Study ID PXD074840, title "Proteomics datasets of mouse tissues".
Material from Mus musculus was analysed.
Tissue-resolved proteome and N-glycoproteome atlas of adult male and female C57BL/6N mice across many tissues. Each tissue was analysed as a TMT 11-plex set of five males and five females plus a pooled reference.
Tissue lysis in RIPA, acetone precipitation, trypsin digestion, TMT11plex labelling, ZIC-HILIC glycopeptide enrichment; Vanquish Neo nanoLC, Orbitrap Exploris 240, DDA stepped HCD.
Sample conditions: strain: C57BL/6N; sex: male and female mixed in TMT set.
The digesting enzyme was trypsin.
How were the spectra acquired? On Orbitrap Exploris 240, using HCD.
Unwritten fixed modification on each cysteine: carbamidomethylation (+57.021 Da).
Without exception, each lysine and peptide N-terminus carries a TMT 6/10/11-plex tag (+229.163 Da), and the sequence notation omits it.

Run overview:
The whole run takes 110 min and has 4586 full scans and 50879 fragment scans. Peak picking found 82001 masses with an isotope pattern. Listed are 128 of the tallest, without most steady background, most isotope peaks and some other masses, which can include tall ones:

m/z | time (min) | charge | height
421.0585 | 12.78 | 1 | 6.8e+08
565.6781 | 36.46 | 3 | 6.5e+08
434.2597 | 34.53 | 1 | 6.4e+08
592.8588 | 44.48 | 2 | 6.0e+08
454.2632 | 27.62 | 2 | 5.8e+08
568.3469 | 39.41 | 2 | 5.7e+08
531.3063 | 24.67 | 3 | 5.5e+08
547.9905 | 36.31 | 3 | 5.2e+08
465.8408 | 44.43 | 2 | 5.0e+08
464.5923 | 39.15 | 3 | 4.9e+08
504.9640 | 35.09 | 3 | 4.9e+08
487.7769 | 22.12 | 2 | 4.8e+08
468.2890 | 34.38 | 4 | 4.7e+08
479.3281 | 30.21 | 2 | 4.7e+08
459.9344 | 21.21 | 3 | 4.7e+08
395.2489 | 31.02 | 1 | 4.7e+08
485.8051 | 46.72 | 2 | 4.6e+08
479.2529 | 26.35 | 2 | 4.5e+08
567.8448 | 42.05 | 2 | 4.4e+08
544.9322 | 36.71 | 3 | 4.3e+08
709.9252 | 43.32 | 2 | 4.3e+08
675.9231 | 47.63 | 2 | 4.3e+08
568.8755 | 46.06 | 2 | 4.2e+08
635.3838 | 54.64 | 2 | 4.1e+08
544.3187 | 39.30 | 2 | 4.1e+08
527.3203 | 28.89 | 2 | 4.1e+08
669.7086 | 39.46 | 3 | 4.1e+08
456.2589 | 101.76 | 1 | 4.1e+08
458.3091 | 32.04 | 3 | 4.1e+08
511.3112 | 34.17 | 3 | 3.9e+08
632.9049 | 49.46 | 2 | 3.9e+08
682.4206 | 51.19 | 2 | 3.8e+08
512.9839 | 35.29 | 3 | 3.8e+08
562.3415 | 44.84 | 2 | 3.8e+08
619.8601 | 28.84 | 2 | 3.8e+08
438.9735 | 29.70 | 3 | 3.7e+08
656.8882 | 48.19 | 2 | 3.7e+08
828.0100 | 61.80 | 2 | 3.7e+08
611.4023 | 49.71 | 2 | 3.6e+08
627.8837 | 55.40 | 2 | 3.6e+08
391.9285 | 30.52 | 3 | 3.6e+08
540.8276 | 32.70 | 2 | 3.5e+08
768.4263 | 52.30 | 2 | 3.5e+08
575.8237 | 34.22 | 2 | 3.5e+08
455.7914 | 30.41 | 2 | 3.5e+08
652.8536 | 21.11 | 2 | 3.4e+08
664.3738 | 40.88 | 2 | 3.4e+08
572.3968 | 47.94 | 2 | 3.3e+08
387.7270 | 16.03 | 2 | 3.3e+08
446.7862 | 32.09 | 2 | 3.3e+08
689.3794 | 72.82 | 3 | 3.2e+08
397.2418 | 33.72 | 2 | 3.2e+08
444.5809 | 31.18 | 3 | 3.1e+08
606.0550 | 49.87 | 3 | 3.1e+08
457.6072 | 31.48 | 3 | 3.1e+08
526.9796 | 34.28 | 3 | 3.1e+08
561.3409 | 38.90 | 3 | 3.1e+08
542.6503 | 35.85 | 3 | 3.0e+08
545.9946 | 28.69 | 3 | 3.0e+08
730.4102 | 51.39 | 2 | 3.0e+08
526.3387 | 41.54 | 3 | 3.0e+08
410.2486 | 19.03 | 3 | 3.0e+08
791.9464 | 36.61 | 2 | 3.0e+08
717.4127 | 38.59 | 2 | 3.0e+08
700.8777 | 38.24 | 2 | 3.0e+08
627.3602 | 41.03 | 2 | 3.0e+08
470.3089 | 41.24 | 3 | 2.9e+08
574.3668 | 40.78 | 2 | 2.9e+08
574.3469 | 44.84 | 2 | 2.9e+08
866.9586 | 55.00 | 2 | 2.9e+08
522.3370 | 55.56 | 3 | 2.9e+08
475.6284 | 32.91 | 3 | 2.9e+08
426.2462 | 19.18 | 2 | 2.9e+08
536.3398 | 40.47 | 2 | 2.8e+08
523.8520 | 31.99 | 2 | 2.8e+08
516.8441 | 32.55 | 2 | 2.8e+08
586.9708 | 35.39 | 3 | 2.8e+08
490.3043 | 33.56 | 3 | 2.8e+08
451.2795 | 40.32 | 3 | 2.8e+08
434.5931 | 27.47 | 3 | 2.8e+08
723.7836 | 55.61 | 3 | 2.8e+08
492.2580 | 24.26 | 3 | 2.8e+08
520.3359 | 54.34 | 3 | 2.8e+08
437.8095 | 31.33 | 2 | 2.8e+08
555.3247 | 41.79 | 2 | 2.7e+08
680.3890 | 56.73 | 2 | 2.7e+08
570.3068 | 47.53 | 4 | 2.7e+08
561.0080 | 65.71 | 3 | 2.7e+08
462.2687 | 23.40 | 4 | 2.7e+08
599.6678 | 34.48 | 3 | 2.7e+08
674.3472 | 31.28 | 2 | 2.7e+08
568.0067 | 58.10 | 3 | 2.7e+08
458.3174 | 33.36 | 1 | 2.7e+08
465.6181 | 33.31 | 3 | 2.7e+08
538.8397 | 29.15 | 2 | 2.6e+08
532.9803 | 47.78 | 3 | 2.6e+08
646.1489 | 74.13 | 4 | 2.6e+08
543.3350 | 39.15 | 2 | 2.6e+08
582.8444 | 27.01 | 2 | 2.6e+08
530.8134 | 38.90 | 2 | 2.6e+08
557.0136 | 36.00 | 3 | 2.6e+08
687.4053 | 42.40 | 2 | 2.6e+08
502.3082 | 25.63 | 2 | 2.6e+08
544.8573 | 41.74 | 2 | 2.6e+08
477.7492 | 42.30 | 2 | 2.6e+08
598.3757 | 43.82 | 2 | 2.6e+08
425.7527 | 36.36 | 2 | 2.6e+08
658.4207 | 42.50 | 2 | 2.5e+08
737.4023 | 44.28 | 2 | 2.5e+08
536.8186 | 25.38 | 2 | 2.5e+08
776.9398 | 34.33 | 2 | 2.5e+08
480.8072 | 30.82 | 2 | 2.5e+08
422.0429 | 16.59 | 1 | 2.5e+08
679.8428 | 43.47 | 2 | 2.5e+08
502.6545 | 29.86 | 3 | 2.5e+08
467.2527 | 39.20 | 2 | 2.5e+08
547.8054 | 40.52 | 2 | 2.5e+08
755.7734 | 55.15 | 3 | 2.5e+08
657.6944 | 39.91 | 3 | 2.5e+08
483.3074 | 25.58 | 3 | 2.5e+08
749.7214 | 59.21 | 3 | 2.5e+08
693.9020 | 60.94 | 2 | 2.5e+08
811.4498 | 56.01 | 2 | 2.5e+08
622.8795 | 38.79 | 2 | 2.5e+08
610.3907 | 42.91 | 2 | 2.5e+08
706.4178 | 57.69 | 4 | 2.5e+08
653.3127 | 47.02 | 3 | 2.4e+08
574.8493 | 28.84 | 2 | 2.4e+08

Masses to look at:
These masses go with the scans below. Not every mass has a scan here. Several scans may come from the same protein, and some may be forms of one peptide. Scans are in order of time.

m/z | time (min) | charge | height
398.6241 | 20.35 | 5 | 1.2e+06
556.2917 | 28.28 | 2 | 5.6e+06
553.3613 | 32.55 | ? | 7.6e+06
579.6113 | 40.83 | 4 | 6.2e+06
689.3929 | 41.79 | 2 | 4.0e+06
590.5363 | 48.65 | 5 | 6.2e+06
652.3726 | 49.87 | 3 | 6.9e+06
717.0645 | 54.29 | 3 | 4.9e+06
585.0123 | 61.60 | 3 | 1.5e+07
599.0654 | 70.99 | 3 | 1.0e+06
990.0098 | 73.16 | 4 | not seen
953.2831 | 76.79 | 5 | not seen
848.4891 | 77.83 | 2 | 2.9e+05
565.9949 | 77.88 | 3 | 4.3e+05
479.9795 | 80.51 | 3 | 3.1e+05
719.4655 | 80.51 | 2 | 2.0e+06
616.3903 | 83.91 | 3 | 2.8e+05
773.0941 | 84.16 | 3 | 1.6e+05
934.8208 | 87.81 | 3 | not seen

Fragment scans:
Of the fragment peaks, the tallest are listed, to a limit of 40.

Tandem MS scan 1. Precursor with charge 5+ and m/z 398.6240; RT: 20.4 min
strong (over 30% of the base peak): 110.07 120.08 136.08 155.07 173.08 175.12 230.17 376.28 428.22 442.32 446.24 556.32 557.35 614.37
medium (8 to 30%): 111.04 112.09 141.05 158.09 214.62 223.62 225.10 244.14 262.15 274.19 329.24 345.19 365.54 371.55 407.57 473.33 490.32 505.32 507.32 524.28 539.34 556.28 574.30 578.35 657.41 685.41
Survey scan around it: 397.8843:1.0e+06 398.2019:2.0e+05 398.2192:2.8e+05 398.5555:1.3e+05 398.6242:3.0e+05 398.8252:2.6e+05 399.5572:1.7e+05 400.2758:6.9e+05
Ions assigned:
* 376.28 = y1
* 507.32 = y2
* 578.35 = y3
* 556.32 = b6++
* 110.07 = imm H
* 136.08 = imm Y
* 230.17 = cleaved tag
Top candidate: HKESGNHYAMK, very likely, 90%
Source protein: cAMP-dependent protein kinase catalytic subunit alpha (Prkaca, P05132)

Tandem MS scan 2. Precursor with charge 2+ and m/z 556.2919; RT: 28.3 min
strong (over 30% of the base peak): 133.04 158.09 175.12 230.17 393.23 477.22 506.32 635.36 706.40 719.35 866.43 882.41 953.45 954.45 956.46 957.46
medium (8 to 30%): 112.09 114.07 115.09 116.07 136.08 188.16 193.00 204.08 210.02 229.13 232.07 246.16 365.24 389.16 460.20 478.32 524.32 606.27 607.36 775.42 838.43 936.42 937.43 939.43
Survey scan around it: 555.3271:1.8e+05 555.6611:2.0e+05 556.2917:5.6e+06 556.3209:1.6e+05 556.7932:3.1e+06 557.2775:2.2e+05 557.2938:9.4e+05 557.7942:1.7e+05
Ions assigned:
* 175.12 = y1
* 246.16 = y2
* 477.22 = y4
* 606.27 = y5
* 719.35 = y6
* 393.23 = b1
* 506.32 = b2
* 635.36 = b3
* 706.40 = b4
* 866.43 = b5
* 158.09 = y1-NH3
* 229.13 = y2-NH3
* 389.16 = y3-NH3
* 460.20 = y4-NH3
* 365.24 = a1
* 478.32 = a2
* 607.36 = a3
* 838.43 = a5
* 204.08 = int. AC-CO
* 232.07 = int. AC
* 112.09 = imm R-NH3
* 133.04 = imm C(cam)
* 136.08 = imm Y
* 230.17 = cleaved tag
Top candidate: YIEACAR, near certain, 99%
Source protein: UDP-glucose 6-dehydrogenase (Ugdh, O70475)

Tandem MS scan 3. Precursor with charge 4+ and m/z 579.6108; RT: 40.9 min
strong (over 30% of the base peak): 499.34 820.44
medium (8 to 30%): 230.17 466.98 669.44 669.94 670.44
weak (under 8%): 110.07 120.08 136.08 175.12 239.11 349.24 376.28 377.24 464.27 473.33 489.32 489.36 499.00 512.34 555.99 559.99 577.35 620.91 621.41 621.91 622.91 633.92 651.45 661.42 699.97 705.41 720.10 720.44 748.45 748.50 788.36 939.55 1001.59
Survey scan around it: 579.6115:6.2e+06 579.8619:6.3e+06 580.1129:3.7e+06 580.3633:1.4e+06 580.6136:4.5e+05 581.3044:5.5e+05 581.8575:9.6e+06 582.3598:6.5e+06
Ions assigned:
* 376.28 = y1
* 473.33 = y2
* 651.45 = y5++
* 699.97 = y6++
* 466.98 = y6+++
* 748.50 = y7++
* 499.34 = y7+++
* 377.24 = b1
* 464.27 = b2
* 577.35 = b3
* 705.41 = b4
* 820.44 = b5
* 349.24 = a1
* 120.08 = imm F
* 230.17 = cleaved tag
Top candidate: FSLQDPPNKKPK, near certain, 99%
Source protein: UDP-glucose 6-dehydrogenase (Ugdh, O70475)

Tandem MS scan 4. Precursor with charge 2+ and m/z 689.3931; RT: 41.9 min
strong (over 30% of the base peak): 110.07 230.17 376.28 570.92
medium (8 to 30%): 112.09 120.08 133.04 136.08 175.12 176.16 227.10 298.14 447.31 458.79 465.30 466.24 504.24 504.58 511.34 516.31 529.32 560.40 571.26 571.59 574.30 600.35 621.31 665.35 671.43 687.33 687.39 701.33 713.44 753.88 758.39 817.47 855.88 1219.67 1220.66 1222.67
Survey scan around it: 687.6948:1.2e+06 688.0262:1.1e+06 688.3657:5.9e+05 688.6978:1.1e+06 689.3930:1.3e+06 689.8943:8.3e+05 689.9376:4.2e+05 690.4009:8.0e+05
Ions assigned:
* 376.28 = y1
* 665.35 = y3
* 529.32 = b3
* 600.35 = b4
* 713.44 = b5
* 133.04 = imm C(cam)
* 230.17 = cleaved tag
Top candidate: GLEAICEK, very likely, 90%
Source protein: Delta(24)-sterol reductase (Dhcr24, Q8VCH6)

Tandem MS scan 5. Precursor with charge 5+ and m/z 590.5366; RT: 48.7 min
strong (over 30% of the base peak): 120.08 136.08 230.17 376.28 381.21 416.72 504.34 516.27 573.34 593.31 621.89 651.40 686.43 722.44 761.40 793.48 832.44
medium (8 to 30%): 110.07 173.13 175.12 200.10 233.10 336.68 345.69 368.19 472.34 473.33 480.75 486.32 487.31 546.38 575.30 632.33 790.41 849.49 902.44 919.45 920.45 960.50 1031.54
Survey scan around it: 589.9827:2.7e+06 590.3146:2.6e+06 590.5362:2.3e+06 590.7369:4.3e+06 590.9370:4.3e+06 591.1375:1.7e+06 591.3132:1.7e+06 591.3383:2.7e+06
Ions assigned: -
Top candidate: not identified
Seems to contain ions of: ITEIYEGTSEIQR [z=3] - y1 175.12, b3 573.34, y5 632.33, b4 686.43, y7 790.41, b5 849.49, y8 919.45

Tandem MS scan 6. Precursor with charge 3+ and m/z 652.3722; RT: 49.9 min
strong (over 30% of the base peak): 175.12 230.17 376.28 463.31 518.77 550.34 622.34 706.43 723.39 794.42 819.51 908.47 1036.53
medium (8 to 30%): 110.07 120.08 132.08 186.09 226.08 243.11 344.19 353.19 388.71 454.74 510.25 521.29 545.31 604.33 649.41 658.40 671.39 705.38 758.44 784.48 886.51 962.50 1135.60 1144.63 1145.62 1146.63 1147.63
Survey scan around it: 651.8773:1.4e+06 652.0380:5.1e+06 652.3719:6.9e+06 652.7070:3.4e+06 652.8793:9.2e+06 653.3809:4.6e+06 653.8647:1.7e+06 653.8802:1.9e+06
Ions assigned: -
Top candidate: no reliable match

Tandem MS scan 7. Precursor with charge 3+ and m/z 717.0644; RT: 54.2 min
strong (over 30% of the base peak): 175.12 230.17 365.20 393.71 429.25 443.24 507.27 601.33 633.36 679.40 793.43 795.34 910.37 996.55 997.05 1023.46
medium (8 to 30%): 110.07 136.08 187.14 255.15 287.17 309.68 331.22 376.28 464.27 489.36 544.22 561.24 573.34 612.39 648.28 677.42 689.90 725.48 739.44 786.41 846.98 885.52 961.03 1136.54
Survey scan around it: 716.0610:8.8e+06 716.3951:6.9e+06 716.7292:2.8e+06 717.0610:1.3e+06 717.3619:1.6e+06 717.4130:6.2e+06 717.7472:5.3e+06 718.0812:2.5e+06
Ions assigned:
* 175.12 = y1
* 287.17 = y5++
* 429.25 = y8++
* 331.22 = b1
* 255.15 = y2-NH3
* 136.08 = imm Y
* 230.17 = cleaved tag
Top candidate: TLEELNLSYNGITTVPR, very likely, 90%
Source protein: Toll-like receptor 9 (Tlr9, Q9EQU3)

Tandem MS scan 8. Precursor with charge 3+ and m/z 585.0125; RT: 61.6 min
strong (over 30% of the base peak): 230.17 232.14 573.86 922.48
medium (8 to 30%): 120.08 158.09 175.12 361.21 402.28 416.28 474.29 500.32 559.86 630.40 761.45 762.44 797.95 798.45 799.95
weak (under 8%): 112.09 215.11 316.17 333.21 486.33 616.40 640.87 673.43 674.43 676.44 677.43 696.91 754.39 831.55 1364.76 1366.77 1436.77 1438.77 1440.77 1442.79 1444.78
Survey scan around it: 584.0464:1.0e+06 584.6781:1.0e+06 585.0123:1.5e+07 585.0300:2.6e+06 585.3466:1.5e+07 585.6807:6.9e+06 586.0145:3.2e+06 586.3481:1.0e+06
Ions assigned:
* 175.12 = y1
* 232.14 = y2
* 754.39 = y6
* 922.48 = y8
* 696.91 = y10++
* 361.21 = b1
* 474.29 = b2
* 831.55 = b3
* 416.28 = b3++
* 500.32 = b5++
* 573.86 = b6++
* 630.40 = b7++
* 761.45 = b9++
* 158.09 = y1-NH3
* 215.11 = y2-NH3
* 333.21 = a1
* 316.17 = int. PAF
* 673.43 = int. KPAF
* 112.09 = imm R-NH3
* 120.08 = imm F
* 230.17 = cleaved tag
Top candidate: MLKPAFIFDGR, near certain, 99%
Source protein: UDP-glucose 6-dehydrogenase (Ugdh, O70475)

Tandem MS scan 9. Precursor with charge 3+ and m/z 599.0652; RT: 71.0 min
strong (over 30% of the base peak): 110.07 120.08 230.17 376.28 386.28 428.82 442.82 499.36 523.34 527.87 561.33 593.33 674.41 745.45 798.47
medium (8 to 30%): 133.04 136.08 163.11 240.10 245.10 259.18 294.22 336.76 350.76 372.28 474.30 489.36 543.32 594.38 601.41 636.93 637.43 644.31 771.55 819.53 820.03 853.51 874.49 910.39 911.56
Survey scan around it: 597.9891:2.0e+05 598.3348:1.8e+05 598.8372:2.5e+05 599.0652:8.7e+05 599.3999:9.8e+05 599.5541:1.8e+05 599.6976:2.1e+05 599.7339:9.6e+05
Ions assigned:
* 376.28 = y1
* 523.34 = y2
* 594.38 = y3
* 798.47 = y5
* 911.56 = y6
* 294.22 = b1++
* 350.76 = b2++
* 771.55 = b3
* 386.28 = b3++
* 442.82 = b4++
* 499.36 = b5++
* 527.87 = b6++
* 601.41 = b7++
* 636.93 = b8++
* 120.08 = imm F
* 230.17 = cleaved tag
* 637.43 = b8++ iso1
Top candidate: KIAILGFAFK, near certain, 99%
Source protein: UDP-glucose 6-dehydrogenase (Ugdh, O70475)

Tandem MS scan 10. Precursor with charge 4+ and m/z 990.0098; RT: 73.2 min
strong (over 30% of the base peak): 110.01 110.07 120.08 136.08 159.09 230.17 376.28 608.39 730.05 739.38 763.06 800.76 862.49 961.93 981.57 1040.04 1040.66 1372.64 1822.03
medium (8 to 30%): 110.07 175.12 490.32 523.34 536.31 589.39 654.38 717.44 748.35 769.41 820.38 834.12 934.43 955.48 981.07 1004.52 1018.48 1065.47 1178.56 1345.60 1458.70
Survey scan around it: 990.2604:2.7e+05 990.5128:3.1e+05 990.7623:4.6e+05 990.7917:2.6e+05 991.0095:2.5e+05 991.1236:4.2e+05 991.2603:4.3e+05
Ions assigned:
* 376.28 = y1
* 523.34 = y2
* 654.38 = y3
* 769.41 = y4
* 955.48 = y5
* 1345.60 = y8
* 1458.70 = y9
* 608.39 = b7++
* 1004.52 = b14++
* 1040.04 = b15++
* 739.38 = b16+++
* 763.06 = b17+++
* 800.76 = b18+++
* 110.07 = imm H
* 120.08 = imm F
* 136.08 = imm Y
* 159.09 = imm W
* 230.17 = cleaved tag
Top candidate: LVTISKDPYEACDGAHALVICTEWDMFK, very likely, 90%
Source protein: UDP-glucose 6-dehydrogenase (Ugdh, O70475)
Likely interfering peptide: VDSGCWMLYEQPNFAGCQYFLR [z=3] - y1 175.12, b5 748.35, b6 934.43, b7 1065.47, b8 1178.56, y11 1372.64

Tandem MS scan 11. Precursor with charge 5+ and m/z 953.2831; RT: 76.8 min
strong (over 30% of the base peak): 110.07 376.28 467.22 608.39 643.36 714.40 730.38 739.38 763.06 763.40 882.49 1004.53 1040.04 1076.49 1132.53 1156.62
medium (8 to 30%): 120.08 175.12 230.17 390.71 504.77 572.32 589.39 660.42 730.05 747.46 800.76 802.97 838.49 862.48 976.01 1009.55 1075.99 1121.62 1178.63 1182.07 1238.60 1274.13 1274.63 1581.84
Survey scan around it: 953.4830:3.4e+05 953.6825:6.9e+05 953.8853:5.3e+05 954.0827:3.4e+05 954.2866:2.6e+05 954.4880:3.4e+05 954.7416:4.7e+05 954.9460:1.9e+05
Against scan 10, the neutral mass is about 805.37 Da heavier. Shared peaks include scan 10's b7++, b14++, b15++, b16+++, b17+++ and b18+++.
Ions assigned:
* 175.12 = y1
* 467.22 = y3
* 730.38 = y9++
* 1075.99 = y14++
* 1132.53 = y15++
* 1182.07 = y16++
* 1238.60 = y17++
* 1274.13 = y18++
* 608.39 = b7++
* 802.97 = b10++
* 838.49 = b11++
* 976.01 = b13++
* 1004.53 = b14++
* 1040.04 = b15++
* 739.38 = b16+++
* 763.06 = b17+++
* 800.76 = b18+++
* 747.46 = int. FKEL
* 110.07 = imm H
* 120.08 = imm F
* 230.17 = cleaved tag
* 763.40 = b17+++ iso1
* 1076.49 = y14++ iso1
* 1274.63 = y18++ iso1
Top candidate: LVTISKDPYEACDGAHALVICTEWDMFKELDYER, very likely, 90%
Source protein: UDP-glucose 6-dehydrogenase (Ugdh, O70475)

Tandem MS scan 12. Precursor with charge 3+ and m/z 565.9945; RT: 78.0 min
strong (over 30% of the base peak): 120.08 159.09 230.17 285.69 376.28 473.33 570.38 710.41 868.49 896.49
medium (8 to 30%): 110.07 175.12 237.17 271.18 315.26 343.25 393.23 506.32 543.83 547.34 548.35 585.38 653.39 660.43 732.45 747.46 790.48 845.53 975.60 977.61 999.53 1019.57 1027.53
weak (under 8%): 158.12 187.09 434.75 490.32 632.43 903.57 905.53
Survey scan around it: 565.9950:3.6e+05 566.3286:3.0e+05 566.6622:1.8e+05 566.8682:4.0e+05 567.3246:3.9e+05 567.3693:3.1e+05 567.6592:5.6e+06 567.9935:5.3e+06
Ions assigned:
* 376.28 = y1
* 473.33 = y2
* 237.17 = y2++
* 570.38 = y3
* 285.69 = y3++
* 393.23 = b1
* 506.32 = b2
* 653.39 = b3
* 710.41 = b4
* 896.49 = b5
* 1027.53 = b6
* 868.49 = a5
* 999.53 = a6
* 120.08 = imm F
* 159.09 = imm W
* 230.17 = cleaved tag
Top candidate: YLFGWMVPPK, near certain, 99%
Source protein: Delta(24)-sterol reductase (Dhcr24, Q8VCH6)

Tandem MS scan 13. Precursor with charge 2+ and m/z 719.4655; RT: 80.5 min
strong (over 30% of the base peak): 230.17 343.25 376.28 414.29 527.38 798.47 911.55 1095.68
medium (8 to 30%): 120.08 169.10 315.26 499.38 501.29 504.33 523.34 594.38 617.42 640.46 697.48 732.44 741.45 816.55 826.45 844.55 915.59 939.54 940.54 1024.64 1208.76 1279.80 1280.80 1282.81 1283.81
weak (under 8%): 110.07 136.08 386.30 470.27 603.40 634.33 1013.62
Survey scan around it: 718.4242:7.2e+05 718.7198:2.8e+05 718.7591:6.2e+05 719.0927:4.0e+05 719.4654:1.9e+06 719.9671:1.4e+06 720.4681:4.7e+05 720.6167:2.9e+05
Compared with scan 9, the neutral mass is about 357.26 Da lighter. The peaks in common include scan 9's y1, y2, y3, y5 and y6. Shifted by that mass: that scan's b3 to 414.29 (b2 here).
Ions assigned:
* 376.28 = y1
* 523.34 = y2
* 594.38 = y3
* 741.45 = y4
* 798.47 = y5
* 911.55 = y6
* 1024.64 = y7
* 1095.68 = y8
* 343.25 = b1
* 414.29 = b2
* 527.38 = b3
* 640.46 = b4
* 697.48 = b5
* 844.55 = b6
* 915.59 = b7
* 315.26 = a1
* 386.30 = a2
* 499.38 = a3
* 816.55 = a6
* 120.08 = imm F
* 230.17 = cleaved tag
Top candidate: IAILGFAFK, near certain, 99%
Source protein: UDP-glucose 6-dehydrogenase (Ugdh, O70475)
Likely interfering peptide: VGDPLDLVALAEQVQK [z=3] - b3 501.29, y2 504.33, y3 603.40, b6 826.45, b7 939.54

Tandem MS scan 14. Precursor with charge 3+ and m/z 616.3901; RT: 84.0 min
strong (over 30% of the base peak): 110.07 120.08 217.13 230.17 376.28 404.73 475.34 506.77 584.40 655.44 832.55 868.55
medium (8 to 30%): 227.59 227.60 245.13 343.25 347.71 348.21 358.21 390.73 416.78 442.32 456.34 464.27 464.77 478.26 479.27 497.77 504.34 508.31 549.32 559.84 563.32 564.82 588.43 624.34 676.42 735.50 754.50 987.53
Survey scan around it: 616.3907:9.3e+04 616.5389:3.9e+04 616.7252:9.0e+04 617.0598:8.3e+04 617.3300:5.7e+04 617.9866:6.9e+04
Ions assigned:
* 376.28 = y1
* 475.34 = y2
* 588.43 = y3
* 735.50 = y4
* 832.55 = y5
* 416.78 = y5++
* 343.25 = b1
* 456.34 = b2
* 584.40 = b3
* 655.44 = b4
* 754.50 = b5
* 868.55 = b6
* 217.13 = int. FP-CO
* 245.13 = int. FP
* 358.21 = int. PFL
* 120.08 = imm F
* 230.17 = cleaved tag
Top candidate: ILQAVNFPFLVK, near certain, 99%
Source protein: cAMP-dependent protein kinase catalytic subunit alpha (Prkaca, P05132)

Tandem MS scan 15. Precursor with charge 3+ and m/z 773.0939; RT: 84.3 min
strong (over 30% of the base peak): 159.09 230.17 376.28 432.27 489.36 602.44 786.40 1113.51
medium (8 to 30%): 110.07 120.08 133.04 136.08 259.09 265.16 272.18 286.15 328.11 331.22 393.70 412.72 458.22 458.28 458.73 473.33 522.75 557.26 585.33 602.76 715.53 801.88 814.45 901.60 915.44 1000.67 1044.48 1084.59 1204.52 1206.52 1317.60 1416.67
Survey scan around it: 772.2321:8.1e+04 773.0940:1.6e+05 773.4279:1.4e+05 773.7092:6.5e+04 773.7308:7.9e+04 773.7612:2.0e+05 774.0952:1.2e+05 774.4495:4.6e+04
Ions assigned:
* 376.28 = y1
* 489.36 = y2
* 602.44 = y3
* 715.53 = y4
* 901.60 = y5
* 1000.67 = y6
* 331.22 = b1
* 432.27 = b2
* 786.40 = b5
* 915.44 = b6
* 1044.48 = b7
* 1204.52 = b8
* 1317.60 = b9
* 1416.67 = b10
* 259.09 = int. EE
* 286.15 = int. VW
* 133.04 = imm C(cam)
* 159.09 = imm W
* 230.17 = cleaved tag
Top candidate: TTPPCEECIVWLLLK, near certain, 99%
Source protein: Carbonic anhydrase 3 (Ca3, P16015)

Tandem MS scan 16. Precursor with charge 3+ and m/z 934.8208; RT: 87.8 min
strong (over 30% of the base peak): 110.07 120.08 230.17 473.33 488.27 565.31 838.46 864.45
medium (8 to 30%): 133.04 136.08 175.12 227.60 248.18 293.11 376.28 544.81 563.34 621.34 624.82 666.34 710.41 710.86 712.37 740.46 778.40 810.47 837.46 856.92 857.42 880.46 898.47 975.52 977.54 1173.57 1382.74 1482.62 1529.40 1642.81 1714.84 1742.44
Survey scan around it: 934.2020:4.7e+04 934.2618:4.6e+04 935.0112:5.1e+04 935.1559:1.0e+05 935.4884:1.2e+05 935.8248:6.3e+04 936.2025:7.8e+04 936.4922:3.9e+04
Ions assigned:
* 175.12 = y1
* 565.31 = y5
* 864.45 = y8
* 977.54 = y9
* 1382.74 = y12
* 1714.84 = y15
* 563.34 = b3
* 710.41 = b4
* 838.46 = b5
* 975.52 = b6
* 488.27 = b6++
* 544.81 = b7++
* 624.82 = b8++
* 710.86 = b10++
* 856.92 = b12++
* 666.34 = b9-H2O++
* 810.47 = a5
* 293.11 = int. YE
* 110.07 = imm H
* 120.08 = imm F
* 133.04 = imm C(cam)
* 136.08 = imm Y
* 230.17 = cleaved tag
* 857.42 = b12++ iso1
Top candidate: YGLFQHICTAYELILADGSFVR, near certain, 99%
Source protein: Delta(24)-sterol reductase (Dhcr24, Q8VCH6)

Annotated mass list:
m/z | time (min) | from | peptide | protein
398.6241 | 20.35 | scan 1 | HKESGNHYAMK | Prkaca
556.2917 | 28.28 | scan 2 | YIEACAR | Ugdh
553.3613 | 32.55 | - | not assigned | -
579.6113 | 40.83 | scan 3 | FSLQDPPNKKPK | Ugdh
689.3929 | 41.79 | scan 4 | GLEAICEK | Dhcr24
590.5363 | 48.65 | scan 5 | not assigned | -
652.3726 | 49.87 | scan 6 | not assigned | -
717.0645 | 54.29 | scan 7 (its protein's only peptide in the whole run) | TLEELNLSYNGITTVPR | Tlr9 (rests on one peptide)
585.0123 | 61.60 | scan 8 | MLKPAFIFDGR | Ugdh
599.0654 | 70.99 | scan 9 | KIAILGFAFK | Ugdh
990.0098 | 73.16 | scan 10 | LVTISKDPYEACDGAHALVICTEWDMFK | Ugdh
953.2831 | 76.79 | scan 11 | LVTISKDPYEACDGAHALVICTEWDMFKELDYER | Ugdh
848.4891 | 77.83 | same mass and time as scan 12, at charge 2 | YLFGWMVPPK | Dhcr24
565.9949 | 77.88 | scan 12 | YLFGWMVPPK | Dhcr24
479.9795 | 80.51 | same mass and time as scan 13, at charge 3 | IAILGFAFK | Ugdh
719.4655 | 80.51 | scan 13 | IAILGFAFK | Ugdh
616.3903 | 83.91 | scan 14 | ILQAVNFPFLVK | Prkaca
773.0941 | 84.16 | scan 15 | TTPPCEECIVWLLLK | Ca3
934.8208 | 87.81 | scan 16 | YGLFQHICTAYELILADGSFVR | Dhcr24

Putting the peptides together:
- Scans 1 and 14: 2 peptides of cAMP-dependent protein kinase catalytic subunit alpha (Prkaca, P05132). These scans cover residues 63-73 and 95-106 of its 351 residues.
- Scans 2, 3, 8, 9, 10, 11 and 13: 7 peptides of UDP-glucose 6-dehydrogenase (Ugdh, O70475). These scans cover residues 108-114, 330-339, 394-427, 432-442 and 481-492 of its 493 residues.
- Scans 4, 12 and 16: 3 peptides of Delta(24)-sterol reductase (Dhcr24, Q8VCH6). These scans cover residues 180-201, 247-254 and 353-362 of its 516 residues.